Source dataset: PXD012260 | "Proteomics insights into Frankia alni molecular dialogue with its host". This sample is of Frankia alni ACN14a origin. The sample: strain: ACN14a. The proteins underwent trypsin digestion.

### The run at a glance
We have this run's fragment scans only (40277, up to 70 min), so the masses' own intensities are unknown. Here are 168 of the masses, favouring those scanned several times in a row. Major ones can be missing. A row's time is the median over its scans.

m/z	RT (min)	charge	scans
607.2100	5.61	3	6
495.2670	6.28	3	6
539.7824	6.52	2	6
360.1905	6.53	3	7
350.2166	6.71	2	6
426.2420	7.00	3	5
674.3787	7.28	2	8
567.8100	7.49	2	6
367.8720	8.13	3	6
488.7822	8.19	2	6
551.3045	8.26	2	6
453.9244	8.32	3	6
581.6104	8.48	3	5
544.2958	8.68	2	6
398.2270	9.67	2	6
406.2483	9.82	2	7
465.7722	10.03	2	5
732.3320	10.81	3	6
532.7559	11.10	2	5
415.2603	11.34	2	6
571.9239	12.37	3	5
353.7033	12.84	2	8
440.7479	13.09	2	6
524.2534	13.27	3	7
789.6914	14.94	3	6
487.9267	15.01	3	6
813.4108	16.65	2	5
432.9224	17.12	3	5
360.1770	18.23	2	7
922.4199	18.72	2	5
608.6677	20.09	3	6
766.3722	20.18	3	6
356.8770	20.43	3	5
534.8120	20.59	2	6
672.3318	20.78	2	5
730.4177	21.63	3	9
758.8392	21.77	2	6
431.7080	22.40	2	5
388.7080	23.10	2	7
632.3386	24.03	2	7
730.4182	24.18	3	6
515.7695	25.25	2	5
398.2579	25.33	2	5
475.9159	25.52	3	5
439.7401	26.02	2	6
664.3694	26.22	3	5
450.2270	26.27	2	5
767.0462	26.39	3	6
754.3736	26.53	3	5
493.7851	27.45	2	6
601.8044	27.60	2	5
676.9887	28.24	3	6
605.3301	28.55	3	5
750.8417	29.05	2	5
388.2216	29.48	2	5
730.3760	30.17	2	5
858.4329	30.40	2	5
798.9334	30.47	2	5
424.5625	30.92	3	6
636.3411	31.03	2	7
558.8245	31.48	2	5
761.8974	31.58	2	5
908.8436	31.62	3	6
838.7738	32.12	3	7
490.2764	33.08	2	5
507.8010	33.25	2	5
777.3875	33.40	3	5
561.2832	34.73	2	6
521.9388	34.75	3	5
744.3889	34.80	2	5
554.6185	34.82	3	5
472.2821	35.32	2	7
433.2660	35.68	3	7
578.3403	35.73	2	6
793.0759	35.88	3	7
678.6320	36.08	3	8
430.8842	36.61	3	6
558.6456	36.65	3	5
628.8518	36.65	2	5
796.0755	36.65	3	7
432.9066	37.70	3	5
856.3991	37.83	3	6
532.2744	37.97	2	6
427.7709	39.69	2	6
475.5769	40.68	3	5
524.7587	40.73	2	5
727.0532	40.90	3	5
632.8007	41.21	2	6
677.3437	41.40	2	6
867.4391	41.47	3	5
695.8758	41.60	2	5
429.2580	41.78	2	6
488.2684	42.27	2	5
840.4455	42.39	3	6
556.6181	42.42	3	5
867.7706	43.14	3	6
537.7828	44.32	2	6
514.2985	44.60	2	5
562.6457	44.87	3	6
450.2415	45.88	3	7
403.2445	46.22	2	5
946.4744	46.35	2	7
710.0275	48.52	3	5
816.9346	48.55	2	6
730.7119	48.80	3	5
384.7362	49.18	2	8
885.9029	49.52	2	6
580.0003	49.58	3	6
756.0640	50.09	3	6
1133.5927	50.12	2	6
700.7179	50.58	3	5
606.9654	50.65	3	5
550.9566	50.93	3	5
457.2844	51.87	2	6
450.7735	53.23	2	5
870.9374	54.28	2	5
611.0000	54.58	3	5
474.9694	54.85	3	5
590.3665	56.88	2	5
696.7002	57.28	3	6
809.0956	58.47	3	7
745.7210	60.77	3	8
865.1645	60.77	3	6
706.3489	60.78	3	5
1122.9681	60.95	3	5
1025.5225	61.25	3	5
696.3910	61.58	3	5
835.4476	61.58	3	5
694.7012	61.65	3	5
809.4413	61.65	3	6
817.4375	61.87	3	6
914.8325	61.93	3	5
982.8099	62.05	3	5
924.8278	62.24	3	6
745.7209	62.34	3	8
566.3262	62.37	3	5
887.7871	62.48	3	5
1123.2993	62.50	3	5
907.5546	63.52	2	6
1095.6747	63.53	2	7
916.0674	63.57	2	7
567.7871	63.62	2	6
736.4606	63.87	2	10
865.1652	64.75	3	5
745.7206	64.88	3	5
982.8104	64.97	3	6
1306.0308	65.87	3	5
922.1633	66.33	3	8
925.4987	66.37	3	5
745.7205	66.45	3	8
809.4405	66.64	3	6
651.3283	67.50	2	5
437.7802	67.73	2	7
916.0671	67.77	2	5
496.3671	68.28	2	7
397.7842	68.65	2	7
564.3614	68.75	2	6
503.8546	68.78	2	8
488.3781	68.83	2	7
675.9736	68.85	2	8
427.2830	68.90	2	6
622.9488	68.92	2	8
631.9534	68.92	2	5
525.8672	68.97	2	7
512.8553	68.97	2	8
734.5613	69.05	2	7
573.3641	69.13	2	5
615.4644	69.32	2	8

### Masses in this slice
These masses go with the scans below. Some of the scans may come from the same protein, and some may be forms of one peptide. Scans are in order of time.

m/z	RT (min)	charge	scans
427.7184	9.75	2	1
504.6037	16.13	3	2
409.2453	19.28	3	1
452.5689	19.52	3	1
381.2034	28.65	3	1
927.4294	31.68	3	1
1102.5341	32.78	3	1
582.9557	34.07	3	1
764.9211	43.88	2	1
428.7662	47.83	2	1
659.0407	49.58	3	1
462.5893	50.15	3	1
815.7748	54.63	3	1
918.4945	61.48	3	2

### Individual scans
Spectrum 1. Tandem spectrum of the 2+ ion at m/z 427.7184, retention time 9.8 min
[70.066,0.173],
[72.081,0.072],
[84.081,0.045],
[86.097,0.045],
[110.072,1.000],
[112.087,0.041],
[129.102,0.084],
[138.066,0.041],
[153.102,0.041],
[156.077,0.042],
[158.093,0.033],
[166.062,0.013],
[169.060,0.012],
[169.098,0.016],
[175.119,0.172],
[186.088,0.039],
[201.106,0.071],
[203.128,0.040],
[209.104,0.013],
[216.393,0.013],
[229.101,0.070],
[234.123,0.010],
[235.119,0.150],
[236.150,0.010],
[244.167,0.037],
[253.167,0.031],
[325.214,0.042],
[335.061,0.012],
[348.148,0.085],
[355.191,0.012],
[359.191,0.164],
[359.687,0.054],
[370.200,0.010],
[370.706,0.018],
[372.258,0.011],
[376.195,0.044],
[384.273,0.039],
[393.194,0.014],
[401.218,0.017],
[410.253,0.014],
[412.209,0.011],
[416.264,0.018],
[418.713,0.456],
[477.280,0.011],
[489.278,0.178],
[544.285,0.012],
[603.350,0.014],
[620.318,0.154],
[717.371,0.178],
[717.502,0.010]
Explained peaks: 70.066 is imm P; 86.097 is imm L/I; 110.072 is imm H; 112.087 is imm R-NH3; 158.093 is y1-NH3; 175.119 is y1; 201.106 is internal-PM-CO; 229.101 is internal-PM; 235.119 is b2; 348.148 is b3-H2O; 359.191 is y6++; 376.195 is y3; 418.713 is prec-H2O++; 489.278 is y4; 620.318 is y5; 717.371 is y6
Top candidate: HPMINSR
Conf.: confident
Lower-ranked matches: none
Protein: Dihydrolipoamide acetyltransferase component of pyruvate dehydrogenase complex (aceF, Q0RUI8)

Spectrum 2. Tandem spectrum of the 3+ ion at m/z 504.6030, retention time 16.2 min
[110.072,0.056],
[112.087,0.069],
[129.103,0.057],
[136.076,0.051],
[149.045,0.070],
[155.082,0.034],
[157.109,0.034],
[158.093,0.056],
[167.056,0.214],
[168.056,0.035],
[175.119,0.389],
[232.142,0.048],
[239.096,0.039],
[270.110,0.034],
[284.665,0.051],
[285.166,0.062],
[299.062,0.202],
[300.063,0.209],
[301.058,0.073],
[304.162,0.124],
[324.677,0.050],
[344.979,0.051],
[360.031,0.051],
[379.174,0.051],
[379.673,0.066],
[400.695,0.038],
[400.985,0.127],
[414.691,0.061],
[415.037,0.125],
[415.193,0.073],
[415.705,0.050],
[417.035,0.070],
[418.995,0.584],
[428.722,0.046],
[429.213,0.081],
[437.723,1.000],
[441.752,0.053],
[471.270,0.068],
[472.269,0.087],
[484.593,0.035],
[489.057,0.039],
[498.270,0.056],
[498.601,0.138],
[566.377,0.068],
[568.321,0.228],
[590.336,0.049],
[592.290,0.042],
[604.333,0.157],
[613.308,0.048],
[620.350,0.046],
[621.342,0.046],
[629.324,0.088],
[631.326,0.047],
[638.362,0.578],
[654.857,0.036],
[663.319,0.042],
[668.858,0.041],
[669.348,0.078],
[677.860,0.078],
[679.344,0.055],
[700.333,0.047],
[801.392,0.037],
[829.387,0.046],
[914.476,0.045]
Explained peaks: 112.087 is imm R-NH3; 157.109 is y1-H2O; 158.093 is y1-NH3; 175.119 is y1; 270.110 is internal-PGD; 324.677 is y5++; 428.722 is y7-H2O++; 437.723 is y7++; 498.601 is prec-H2O+++; 620.350 is b6-H2O; 621.342 is b6-NH3; 638.362 is b6; 669.348 is b12++
Top candidate: RVIPGDPETTRDR
Conf.: probable
Lower-ranked matches: none
Protein: LmbE-like protein (FRAAL5288, Q0RF30)

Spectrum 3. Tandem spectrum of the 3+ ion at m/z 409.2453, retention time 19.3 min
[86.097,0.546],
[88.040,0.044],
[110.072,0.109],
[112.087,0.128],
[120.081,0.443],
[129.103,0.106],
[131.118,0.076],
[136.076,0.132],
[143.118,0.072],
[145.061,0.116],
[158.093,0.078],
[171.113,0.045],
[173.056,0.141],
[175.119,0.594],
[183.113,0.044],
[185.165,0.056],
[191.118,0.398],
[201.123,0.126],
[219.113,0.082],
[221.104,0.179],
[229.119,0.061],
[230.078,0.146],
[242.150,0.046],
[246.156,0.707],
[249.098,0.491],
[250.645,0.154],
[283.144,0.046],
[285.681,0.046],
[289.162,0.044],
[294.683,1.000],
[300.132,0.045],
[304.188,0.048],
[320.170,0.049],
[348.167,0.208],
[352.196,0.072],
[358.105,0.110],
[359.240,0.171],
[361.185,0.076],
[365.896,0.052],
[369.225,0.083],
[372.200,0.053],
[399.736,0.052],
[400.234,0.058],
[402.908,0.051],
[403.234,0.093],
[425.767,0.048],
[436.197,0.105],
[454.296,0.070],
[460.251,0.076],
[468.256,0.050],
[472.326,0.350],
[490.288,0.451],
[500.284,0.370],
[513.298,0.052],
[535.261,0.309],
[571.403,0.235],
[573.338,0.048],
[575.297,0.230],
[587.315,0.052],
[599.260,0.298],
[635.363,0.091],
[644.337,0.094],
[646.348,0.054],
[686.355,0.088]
Explained peaks: 86.097 is imm L/I; 88.040 is imm D; 112.087 is imm R-NH3; 158.093 is y1-NH3; 175.119 is y1; 246.156 is y2; 361.185 is y3; 365.896 is y9+++; 402.908 is prec-H2O+++; 403.234 is prec-NH3+++; 460.251 is y4; 490.288 is b8++; 573.338 is y5; 635.363 is b5-NH3
Top candidate: ERRPLLVDAR isolated at M+1
Conf.: confident
Lower-ranked matches: none
Protein: LmbE-like protein (FRAAL5288, Q0RF30)

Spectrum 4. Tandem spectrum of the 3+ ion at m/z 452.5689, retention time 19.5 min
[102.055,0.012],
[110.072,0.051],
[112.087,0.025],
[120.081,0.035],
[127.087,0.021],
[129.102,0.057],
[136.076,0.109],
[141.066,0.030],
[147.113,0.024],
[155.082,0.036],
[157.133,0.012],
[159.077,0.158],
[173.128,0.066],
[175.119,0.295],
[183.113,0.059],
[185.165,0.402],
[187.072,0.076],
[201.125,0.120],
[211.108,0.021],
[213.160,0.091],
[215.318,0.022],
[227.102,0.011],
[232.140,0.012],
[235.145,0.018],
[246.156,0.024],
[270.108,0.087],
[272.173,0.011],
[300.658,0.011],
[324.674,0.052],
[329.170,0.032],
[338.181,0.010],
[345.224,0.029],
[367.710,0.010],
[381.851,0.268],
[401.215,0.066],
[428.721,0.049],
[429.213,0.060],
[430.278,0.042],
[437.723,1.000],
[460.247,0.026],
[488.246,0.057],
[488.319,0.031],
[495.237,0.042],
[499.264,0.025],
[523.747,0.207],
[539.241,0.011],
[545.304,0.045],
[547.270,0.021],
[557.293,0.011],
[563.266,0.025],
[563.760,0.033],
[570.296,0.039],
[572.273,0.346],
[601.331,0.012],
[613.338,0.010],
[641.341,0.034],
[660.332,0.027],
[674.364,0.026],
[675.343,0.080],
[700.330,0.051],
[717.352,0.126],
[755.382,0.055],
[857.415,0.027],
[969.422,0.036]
Relative to scan 2, the neutral mass is about 156.10 Da lighter. Recurring here: that scan's y1, y5++ and y7++.
Explained peaks: 102.055 is imm E; 112.087 is imm R-NH3; 127.087 is internal-PG-CO; 155.082 is internal-PG; 175.119 is y1; 185.165 is a2; 213.160 is b2; 227.102 is internal-PE; 270.108 is internal-PGD; 324.674 is y5++; 381.851 is y10+++; 428.721 is y7-H2O++; 437.723 is y7++; 488.246 is internal-ETTR; 495.237 is y8++; 523.747 is y9++; 563.266 is y10-H2O++; 563.760 is y10-NH3++; 572.273 is y10++; 700.330 is internal-PETTRD; 857.415 is y7-NH3
Top candidate: VIPGDPETTRDR
Conf.: probable
Lower-ranked matches: none
Protein: LmbE-like protein (FRAAL5288, Q0RF30)

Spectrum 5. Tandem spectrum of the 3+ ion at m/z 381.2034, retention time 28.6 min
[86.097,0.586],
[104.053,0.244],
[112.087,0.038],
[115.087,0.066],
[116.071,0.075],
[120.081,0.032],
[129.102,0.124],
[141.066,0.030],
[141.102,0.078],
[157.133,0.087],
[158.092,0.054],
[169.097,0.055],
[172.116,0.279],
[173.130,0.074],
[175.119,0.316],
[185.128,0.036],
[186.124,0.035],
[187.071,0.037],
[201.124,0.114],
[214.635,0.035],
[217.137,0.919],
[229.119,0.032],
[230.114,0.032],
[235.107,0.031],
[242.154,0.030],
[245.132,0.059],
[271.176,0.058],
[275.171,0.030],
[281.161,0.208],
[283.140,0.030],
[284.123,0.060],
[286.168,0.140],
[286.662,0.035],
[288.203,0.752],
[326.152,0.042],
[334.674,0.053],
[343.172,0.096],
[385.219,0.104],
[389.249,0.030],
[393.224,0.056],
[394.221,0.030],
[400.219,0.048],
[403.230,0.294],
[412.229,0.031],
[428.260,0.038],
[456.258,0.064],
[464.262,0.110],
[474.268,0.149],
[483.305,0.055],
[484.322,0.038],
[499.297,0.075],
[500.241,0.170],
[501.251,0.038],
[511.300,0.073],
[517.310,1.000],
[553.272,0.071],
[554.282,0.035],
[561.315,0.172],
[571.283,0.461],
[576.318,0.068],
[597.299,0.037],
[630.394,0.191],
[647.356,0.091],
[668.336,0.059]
Explained peaks: 86.097 is imm L/I; 112.087 is imm R-NH3; 158.092 is y1-NH3; 175.119 is y1; 187.071 is b2; 271.176 is y2-NH3; 284.123 is internal-DPA; 288.203 is y2; 334.674 is b6++; 343.172 is b3; 385.219 is y3-H2O; 400.219 is y7++; 403.230 is y3; 428.260 is a4; 456.258 is b4; 474.268 is y4; 553.272 is b5-H2O; 571.283 is b5; 668.336 is b6
Top candidate: ADRLDPADLR
Conf.: confident
Lower-ranked matches: none
Protein: Dihydrolipoamide acetyltransferase component of pyruvate dehydrogenase complex (aceF, Q0RUI8)

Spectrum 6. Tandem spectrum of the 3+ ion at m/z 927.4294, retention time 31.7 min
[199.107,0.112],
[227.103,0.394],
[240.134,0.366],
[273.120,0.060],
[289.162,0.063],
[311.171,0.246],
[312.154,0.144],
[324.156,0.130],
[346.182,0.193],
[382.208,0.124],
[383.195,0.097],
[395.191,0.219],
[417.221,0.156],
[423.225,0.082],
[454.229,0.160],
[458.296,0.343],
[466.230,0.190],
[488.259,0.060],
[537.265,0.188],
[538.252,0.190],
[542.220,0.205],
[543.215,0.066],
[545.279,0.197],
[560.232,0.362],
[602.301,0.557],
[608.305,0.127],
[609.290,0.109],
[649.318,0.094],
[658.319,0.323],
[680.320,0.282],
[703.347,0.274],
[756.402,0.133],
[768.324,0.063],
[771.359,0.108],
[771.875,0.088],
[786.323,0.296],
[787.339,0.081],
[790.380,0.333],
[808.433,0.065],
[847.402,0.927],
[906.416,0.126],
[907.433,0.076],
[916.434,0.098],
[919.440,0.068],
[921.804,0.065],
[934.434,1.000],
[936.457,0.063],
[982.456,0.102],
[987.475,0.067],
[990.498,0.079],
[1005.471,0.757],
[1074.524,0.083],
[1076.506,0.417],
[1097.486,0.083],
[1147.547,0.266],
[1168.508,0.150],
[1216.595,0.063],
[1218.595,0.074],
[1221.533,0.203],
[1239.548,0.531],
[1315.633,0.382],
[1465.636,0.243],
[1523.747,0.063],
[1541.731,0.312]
Explained peaks: 199.107 is internal-PE-CO; 227.103 is internal-PE; 240.134 is internal-AAP; 273.120 is internal-SGQ; 289.162 is y3; 311.171 is internal-PAAA; 312.154 is internal-PVD; 324.156 is internal-PEP; 346.182 is y4; 382.208 is internal-PAAAA; 383.195 is internal-PVDA; 395.191 is internal-APEP; 417.221 is y5; 423.225 is internal-PEPV; 454.229 is internal-PVDAA; 466.230 is internal-PEPAA; 488.259 is y6; 537.265 is internal-PEPAAA; 538.252 is internal-PEPVD; 542.220 is b6-H2O; 545.279 is y7; 560.232 is b6; 602.301 is y8; 609.290 is internal-PEPVDA; 649.318 is y17-H2O++; 658.319 is y17++; 703.347 is y9; 768.324 is b8-H2O; 786.323 is b8; 790.380 is y10; 847.402 is y11; 916.434 is y12-H2O; 934.434 is y12; 982.456 is b10; 1005.471 is y13; 1076.506 is y14; 1097.486 is b11; 1147.547 is y15; 1168.508 is b12; 1218.595 is y16; 1221.533 is b13-H2O; 1239.548 is b13; 1315.633 is y17; 1465.636 is b15; 1541.731 is y19
Top candidate: TADSGQPEPVDAAPEPAAAASGSTGGAAGGGR
Conf.: confident
Lower-ranked matches: none
Protein: Dihydrolipoamide acetyltransferase component of pyruvate dehydrogenase complex (aceF, Q0RUI8)

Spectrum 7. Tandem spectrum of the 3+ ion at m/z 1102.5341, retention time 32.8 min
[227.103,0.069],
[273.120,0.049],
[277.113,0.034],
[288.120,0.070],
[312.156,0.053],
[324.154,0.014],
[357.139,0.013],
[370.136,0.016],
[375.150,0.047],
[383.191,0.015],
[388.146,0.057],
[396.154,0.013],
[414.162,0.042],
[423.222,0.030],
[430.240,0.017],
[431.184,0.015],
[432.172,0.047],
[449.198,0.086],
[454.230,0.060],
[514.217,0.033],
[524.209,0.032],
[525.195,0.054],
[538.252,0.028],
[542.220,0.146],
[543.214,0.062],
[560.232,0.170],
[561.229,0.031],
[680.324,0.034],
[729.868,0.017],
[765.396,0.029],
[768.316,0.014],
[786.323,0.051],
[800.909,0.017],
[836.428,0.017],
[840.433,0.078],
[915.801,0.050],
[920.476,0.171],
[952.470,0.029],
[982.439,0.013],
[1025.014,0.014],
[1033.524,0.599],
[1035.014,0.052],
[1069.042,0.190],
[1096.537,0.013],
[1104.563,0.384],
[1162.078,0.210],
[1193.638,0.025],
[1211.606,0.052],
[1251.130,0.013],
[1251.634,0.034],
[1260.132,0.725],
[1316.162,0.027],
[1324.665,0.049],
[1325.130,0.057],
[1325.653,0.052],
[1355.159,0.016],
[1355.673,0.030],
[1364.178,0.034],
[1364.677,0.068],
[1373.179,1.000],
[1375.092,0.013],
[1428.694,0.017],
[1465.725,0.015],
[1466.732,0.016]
Explained peaks: 227.103 is internal-PE; 273.120 is internal-SGQ; 288.120 is b3; 312.156 is internal-PVD; 324.154 is internal-PEP; 357.139 is b4-H2O; 375.150 is b4; 383.191 is internal-PVDA; 388.146 is internal-DSGQ; 414.162 is b5-H2O; 423.222 is internal-PEPV; 430.240 is y4; 432.172 is b5; 454.230 is internal-PVDAA; 538.252 is internal-PEPVD; 542.220 is b6-H2O; 543.214 is b6-NH3; 560.232 is b6; 729.868 is y17++; 765.396 is y18++; 768.316 is b8-H2O; 786.323 is b8; 800.909 is y19++; 836.428 is y20++; 920.476 is y22++; 982.439 is b10; 1025.014 is y24-NH3++; 1033.524 is y24++; 1069.042 is y25++; 1096.537 is prec-NH3+++; 1104.563 is y26++; 1162.078 is y27++; 1211.606 is y28++; 1251.130 is y29-H2O++; 1251.634 is y29-NH3++; 1260.132 is y29++; 1316.162 is y30-NH3++; 1324.665 is y30++; 1364.178 is y31-H2O++; 1364.677 is y31-NH3++; 1373.179 is y31++; 1428.694 is y32-NH3++; 1465.725 is y33++
Top candidate: TADSGQPEPVDAAPEPAAAASGSTGGAAGGGRLPASR isolated at M+1
Conf.: probable
Lower-ranked matches: none
Protein: Dihydrolipoamide acetyltransferase component of pyruvate dehydrogenase complex (aceF, Q0RUI8)

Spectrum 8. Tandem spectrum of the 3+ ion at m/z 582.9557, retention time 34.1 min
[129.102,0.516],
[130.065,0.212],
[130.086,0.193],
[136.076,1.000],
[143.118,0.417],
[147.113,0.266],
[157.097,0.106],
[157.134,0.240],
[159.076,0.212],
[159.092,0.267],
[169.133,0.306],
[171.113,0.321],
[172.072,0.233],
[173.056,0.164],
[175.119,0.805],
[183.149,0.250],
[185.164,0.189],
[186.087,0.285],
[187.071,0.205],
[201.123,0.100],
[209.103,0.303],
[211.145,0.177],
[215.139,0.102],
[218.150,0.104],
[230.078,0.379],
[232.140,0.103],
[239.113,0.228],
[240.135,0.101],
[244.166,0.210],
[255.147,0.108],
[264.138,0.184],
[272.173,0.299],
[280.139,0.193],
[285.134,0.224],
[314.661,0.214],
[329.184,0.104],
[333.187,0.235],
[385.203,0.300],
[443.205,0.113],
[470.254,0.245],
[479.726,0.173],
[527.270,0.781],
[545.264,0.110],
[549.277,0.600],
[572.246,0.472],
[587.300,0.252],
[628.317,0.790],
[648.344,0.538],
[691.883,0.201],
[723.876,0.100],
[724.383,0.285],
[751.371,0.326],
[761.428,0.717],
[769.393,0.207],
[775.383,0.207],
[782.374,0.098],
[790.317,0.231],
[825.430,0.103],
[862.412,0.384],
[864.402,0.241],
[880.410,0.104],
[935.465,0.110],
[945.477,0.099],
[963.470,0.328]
Explained peaks: 136.076 is imm Y; 173.056 is b2; 175.119 is y1; 186.087 is internal-GGA; 230.078 is b3; 255.147 is y2-NH3; 272.173 is y2; 549.277 is y5; 628.317 is b13++; 648.344 is y6; 691.883 is y13-CH4SO++; 723.876 is y13++; 761.428 is y7; 790.317 is b8
Top candidate: DGGAGERM(ox)PVLVGYGPR
Conf.: confident
Lower-ranked matches: none
Protein: Dihydrolipoamide acetyltransferase component of pyruvate dehydrogenase complex (aceF, Q0RUI8)

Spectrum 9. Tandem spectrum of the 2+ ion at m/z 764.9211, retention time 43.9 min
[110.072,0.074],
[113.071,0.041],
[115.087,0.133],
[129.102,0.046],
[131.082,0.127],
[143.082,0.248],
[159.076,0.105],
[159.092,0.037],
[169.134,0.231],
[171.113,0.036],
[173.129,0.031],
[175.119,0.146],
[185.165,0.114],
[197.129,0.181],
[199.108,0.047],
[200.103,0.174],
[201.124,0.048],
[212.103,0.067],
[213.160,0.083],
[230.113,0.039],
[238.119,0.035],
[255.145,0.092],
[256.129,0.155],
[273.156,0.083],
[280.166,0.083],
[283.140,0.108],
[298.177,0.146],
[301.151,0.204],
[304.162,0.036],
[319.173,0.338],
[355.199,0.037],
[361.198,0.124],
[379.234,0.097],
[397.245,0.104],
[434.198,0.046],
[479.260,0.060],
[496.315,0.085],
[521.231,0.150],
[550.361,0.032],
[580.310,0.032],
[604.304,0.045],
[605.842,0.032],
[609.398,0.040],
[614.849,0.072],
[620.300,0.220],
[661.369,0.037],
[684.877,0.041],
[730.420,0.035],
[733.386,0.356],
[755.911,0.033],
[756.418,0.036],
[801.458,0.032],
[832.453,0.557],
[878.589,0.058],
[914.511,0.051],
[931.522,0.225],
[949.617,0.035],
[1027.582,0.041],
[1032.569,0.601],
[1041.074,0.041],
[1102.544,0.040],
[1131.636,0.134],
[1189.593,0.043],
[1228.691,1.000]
Explained peaks: 115.087 is a2; 131.082 is internal-GT-CO; 143.082 is b2; 159.076 is internal-GT; 169.134 is internal-PV-CO; 171.113 is internal-TP-CO; 173.129 is internal-VT-CO; 175.119 is y1; 185.165 is internal-VI-CO; 197.129 is internal-PV; 199.108 is internal-TP; 200.103 is b3; 201.124 is internal-VT; 212.103 is internal-AGT-H2O; 213.160 is internal-VI; 230.113 is internal-AGT; 238.119 is internal-GTP-H2O; 256.129 is internal-GTP; 273.156 is a4; 280.166 is internal-TPV-H2O; 283.140 is b4-H2O; 298.177 is internal-TPV; 301.151 is b4; 319.173 is y3; 355.199 is internal-GTPV; 397.245 is internal-PVTV; 434.198 is y4; 479.260 is b6-H2O; 496.315 is internal-PVTVV; 521.231 is y5; 580.310 is b7-H2O; 605.842 is y12-H2O++; 609.398 is internal-PVTVVI; 614.849 is y12++; 620.300 is y6; 684.877 is y14-H2O++; 733.386 is y7; 755.911 is prec-H2O++; 756.418 is prec-H2O++ isotope; 832.453 is y8; 931.522 is y9; 1032.569 is y10; 1131.636 is y11; 1228.691 is y12
Top candidate: AAGTPVTVVIVSDGSR
Conf.: confident
Lower-ranked matches: none
Protein: LmbE-like protein (FRAAL5288, Q0RF30)

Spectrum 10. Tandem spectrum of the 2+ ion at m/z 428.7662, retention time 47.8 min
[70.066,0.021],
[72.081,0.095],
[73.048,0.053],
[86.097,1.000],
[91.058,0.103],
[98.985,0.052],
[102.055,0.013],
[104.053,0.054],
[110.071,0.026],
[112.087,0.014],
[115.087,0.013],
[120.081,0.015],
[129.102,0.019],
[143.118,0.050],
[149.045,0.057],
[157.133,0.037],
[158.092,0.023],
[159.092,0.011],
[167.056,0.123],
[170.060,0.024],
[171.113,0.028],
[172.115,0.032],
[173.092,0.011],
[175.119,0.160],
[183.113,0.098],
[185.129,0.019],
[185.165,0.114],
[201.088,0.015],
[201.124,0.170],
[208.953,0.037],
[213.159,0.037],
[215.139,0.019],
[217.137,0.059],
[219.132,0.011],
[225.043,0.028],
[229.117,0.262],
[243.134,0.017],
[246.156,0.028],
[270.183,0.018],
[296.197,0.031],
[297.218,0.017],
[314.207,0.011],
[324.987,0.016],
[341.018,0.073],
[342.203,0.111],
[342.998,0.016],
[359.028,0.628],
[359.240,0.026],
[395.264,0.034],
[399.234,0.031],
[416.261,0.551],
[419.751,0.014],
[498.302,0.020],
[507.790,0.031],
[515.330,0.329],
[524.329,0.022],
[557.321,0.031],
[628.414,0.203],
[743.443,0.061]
Explained peaks: 72.081 is imm V; 86.097 is imm L/I; 112.087 is imm R-NH3; 143.118 is internal-GL-CO; 157.133 is internal-LA-CO; 158.092 is y1-NH3; 171.113 is internal-GL; 175.119 is y1; 185.129 is internal-LA; 185.165 is internal-LV-CO; 201.124 is a2; 213.159 is internal-LV; 229.117 is b2; 246.156 is y2; 270.183 is internal-LVG; 314.207 is a3; 342.203 is b3; 359.240 is y3; 399.234 is y4-NH3; 416.261 is y4; 498.302 is y5-NH3; 515.330 is y5; 628.414 is y6; 743.443 is y7
Top candidate: LDLVGLAR
Conf.: confident
Lower-ranked matches: none
Protein: Dihydrolipoamide acetyltransferase component of pyruvate dehydrogenase complex (aceF, Q0RUI8)

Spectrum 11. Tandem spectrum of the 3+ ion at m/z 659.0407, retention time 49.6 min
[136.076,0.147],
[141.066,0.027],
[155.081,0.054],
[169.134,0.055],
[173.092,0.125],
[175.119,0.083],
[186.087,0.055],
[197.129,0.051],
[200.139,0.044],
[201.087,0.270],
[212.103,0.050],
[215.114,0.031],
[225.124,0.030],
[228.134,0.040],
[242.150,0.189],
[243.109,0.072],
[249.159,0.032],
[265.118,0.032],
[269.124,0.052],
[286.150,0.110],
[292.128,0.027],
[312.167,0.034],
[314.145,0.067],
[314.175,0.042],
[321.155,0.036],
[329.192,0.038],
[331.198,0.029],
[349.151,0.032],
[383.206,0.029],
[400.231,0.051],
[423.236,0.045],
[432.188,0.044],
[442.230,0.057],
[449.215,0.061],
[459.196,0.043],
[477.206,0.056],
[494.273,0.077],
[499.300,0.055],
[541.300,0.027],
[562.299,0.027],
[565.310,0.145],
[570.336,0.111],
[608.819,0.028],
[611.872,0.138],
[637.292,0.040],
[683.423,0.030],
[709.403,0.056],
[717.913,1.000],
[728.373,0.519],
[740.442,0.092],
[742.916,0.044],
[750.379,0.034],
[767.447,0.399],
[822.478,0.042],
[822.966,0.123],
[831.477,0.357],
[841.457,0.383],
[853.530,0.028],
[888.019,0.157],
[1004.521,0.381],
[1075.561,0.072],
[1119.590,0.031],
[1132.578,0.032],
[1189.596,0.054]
Explained peaks: 155.081 is internal-GP; 169.134 is internal-VP-CO; 173.092 is a2; 175.119 is y1; 197.129 is internal-VP; 200.139 is internal-QV-CO; 201.087 is b2; 228.134 is internal-QV; 242.150 is internal-IQ; 312.167 is y3-NH3; 314.175 is b3; 329.192 is y3; 383.206 is y4-NH3; 400.231 is y4; 442.230 is b4; 499.300 is y5; 541.300 is b5; 570.336 is y6; 611.872 is y12++; 683.423 is y7; 709.403 is y14-NH3++; 717.913 is y14++; 740.442 is y8; 767.447 is y15++; 822.478 is y16-H2O++; 822.966 is y16-NH3++; 831.477 is y16++; 853.530 is y9; 888.019 is y17++
Top candidate: AEIQVPDRVNLGIAVAGPR
Conf.: confident
Lower-ranked matches: none
Protein: Dihydrolipoamide acetyltransferase component of pyruvate dehydrogenase complex (aceF, Q0RUI8)
Probable second peptide in the scan: GAGGAYIYAAFTR, charge 2, m/z 659.33; its peaks: 186.087 is b3; 243.109 is b4; 314.145 is b5; 423.236 is y3; 477.206 is b6; 494.273 is y4; 565.310 is y5; 728.373 is y6; 841.457 is y7; 1004.521 is y8; 1075.561 is y9; 1132.578 is y10; 1189.596 is y11

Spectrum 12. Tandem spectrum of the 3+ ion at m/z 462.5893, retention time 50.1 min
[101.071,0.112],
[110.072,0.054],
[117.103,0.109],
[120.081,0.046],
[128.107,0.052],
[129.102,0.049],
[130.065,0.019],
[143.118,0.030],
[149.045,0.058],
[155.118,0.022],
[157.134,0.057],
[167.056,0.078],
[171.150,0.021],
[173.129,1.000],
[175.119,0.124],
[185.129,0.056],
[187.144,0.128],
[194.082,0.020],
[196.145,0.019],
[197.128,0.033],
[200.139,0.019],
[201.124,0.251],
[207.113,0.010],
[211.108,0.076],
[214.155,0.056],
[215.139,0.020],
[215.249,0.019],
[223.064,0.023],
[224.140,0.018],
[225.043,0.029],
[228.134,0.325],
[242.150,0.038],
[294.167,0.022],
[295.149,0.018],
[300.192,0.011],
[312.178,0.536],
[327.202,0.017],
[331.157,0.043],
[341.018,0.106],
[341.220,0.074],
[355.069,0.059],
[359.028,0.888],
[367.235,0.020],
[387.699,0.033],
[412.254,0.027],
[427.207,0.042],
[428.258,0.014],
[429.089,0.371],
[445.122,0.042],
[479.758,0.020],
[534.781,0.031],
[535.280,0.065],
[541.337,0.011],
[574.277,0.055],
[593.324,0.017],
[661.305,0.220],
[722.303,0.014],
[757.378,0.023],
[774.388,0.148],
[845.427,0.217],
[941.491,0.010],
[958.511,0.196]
Explained peaks: 101.071 is imm Q; 110.072 is imm H; 120.081 is imm F; 157.134 is internal-LA-CO; 173.129 is a2; 175.119 is y1; 185.129 is internal-LA; 200.139 is internal-VQ-CO; 201.124 is b2; 214.155 is internal-QL-CO; 228.134 is internal-VQ; 242.150 is internal-QL; 294.167 is y2-H2O; 295.149 is y2-NH3; 300.192 is b3; 312.178 is y2; 327.202 is internal-VVQ; 331.157 is y5++; 341.220 is internal-VQL; 387.699 is y6++; 412.254 is internal-VQLA; 427.207 is y3; 479.758 is y8++; 534.781 is y9-H2O++; 535.280 is y9-NH3++; 541.337 is b5; 574.277 is y4; 593.324 is y10++; 661.305 is y5; 774.388 is y6; 845.427 is y7; 941.491 is y8-NH3; 958.511 is y8
Top candidate: TVVQLALSFDHR
Conf.: confident
Lower-ranked matches: none
Protein: Dihydrolipoamide acetyltransferase component of pyruvate dehydrogenase complex (aceF, Q0RUI8)

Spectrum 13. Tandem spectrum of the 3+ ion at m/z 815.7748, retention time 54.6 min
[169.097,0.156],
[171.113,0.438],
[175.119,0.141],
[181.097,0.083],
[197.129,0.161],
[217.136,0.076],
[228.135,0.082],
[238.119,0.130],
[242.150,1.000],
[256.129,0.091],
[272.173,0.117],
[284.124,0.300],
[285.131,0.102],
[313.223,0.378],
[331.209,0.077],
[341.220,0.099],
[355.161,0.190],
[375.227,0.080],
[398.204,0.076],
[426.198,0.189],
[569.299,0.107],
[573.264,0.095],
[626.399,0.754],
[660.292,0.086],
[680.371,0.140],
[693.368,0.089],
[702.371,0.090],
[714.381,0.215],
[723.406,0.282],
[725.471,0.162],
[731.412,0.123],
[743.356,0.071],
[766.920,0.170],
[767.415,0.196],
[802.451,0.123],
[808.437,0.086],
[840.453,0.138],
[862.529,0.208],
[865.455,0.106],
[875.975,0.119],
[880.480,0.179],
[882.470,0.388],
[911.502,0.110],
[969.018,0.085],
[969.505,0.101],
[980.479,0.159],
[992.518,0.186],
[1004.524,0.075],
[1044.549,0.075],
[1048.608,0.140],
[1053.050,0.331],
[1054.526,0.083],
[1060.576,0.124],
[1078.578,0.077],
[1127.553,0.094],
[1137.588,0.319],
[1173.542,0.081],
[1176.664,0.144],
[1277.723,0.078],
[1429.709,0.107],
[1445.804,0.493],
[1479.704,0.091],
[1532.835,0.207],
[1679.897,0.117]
Explained peaks: 169.097 is internal-PA; 171.113 is b2; 175.119 is y1; 197.129 is internal-VP; 228.135 is internal-GAV; 238.119 is internal-SPA-H2O; 242.150 is b3; 256.129 is internal-SPA; 284.124 is internal-PAD; 313.223 is a4; 331.209 is y3; 341.220 is b4; 355.161 is internal-PADA; 398.204 is internal-PATGA; 426.198 is internal-PADAA; 573.264 is internal-PADAAF; 626.399 is y6; 723.406 is y14++; 725.471 is y7; 766.920 is y15++; 840.453 is y16++; 862.529 is y8; 875.975 is y17++; 1004.524 is y20++; 1048.608 is y9; 1053.050 is y21++; 1176.664 is y11; 1277.723 is y12; 1445.804 is y14; 1532.835 is y15; 1679.897 is y16
Top candidate: IGAVPADAAFSPATGAWHVPVVGVR
Conf.: confident
Lower-ranked matches: none
Protein: Dihydrolipoamide acetyltransferase component of pyruvate dehydrogenase complex (aceF, Q0RUI8)

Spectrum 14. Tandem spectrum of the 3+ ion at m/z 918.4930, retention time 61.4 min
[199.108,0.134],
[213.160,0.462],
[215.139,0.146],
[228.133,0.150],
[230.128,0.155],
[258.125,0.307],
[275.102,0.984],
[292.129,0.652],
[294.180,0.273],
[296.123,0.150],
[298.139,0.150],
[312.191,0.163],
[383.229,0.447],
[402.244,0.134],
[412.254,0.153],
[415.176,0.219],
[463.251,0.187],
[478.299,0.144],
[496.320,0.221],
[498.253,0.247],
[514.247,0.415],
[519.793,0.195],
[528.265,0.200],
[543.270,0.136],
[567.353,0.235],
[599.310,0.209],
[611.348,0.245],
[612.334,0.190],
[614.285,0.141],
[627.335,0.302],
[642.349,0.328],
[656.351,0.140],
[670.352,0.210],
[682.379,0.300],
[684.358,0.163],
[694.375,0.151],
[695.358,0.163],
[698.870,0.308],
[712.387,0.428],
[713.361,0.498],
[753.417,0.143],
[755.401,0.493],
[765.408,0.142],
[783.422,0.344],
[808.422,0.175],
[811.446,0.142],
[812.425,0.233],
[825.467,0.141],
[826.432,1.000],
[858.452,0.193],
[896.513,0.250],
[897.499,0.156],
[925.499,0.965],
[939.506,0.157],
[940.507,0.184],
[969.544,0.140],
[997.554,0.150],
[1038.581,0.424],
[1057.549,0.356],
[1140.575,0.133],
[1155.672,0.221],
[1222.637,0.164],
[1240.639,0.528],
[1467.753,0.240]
Explained peaks: 213.160 is b2; 228.133 is internal-VGA; 292.129 is y2; 294.180 is internal-PTL-H2O; 312.191 is internal-PTL; 383.229 is internal-PTLA; 514.247 is b5; 567.353 is internal-PTLALA; 627.335 is b6; 684.358 is b7; 755.401 is b8; 808.422 is b9-H2O; 826.432 is b9; 897.499 is a10; 925.499 is b10; 1038.581 is b11; 1222.637 is b13-H2O; 1240.639 is b13; 1467.753 is b16
Top candidate: IVDGELGAAVLSDVGAVLTDPTLALAWS
Conf.: probable
Lower-ranked matches: none
Protein: Dihydrolipoamide acetyltransferase component of pyruvate dehydrogenase complex (aceF, Q0RUI8)

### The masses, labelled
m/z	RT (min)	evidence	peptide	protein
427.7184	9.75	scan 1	HPMINSR	aceF
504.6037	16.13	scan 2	RVIPGDPETTRDR	LmbE-like protein (Q0RF30)
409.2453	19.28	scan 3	ERRPLLVDAR isolated at M+1	LmbE-like protein (Q0RF30)
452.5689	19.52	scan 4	VIPGDPETTRDR	LmbE-like protein (Q0RF30)
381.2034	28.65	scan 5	ADRLDPADLR	aceF
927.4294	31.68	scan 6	TADSGQPEPVDAAPEPAAAASGSTGGAAGGGR	aceF
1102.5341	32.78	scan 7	TADSGQPEPVDAAPEPAAAASGSTGGAAGGGRLPASR isolated at M+1	aceF
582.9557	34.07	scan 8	DGGAGERM(ox)PVLVGYGPR	aceF
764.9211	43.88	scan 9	AAGTPVTVVIVSDGSR	LmbE-like protein (Q0RF30)
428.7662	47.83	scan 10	LDLVGLAR	aceF
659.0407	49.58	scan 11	AEIQVPDRVNLGIAVAGPR	aceF
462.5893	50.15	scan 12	TVVQLALSFDHR	aceF
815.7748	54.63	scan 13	IGAVPADAAFSPATGAWHVPVVGVR	aceF
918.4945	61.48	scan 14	IVDGELGAAVLSDVGAVLTDPTLALAWS	aceF

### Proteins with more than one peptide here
- Scans 1, 5, 6, 7, 8, 10, 11, 12, 13 and 14: 10 peptides of Dihydrolipoamide acetyltransferase component of pyruvate dehydrogenase complex (aceF, Q0RUI8). These scans cover residues 79-132, 288-312, 375-381, 391-409, 422-429, 440-449 and 498-537 of its 537 residues.
- Scans 2, 3, 4 and 9: 4 peptides of LmbE-like protein (FRAAL5288, Q0RF30). These scans cover residues 46-58, 110-125 and 260-269 of its 339 residues.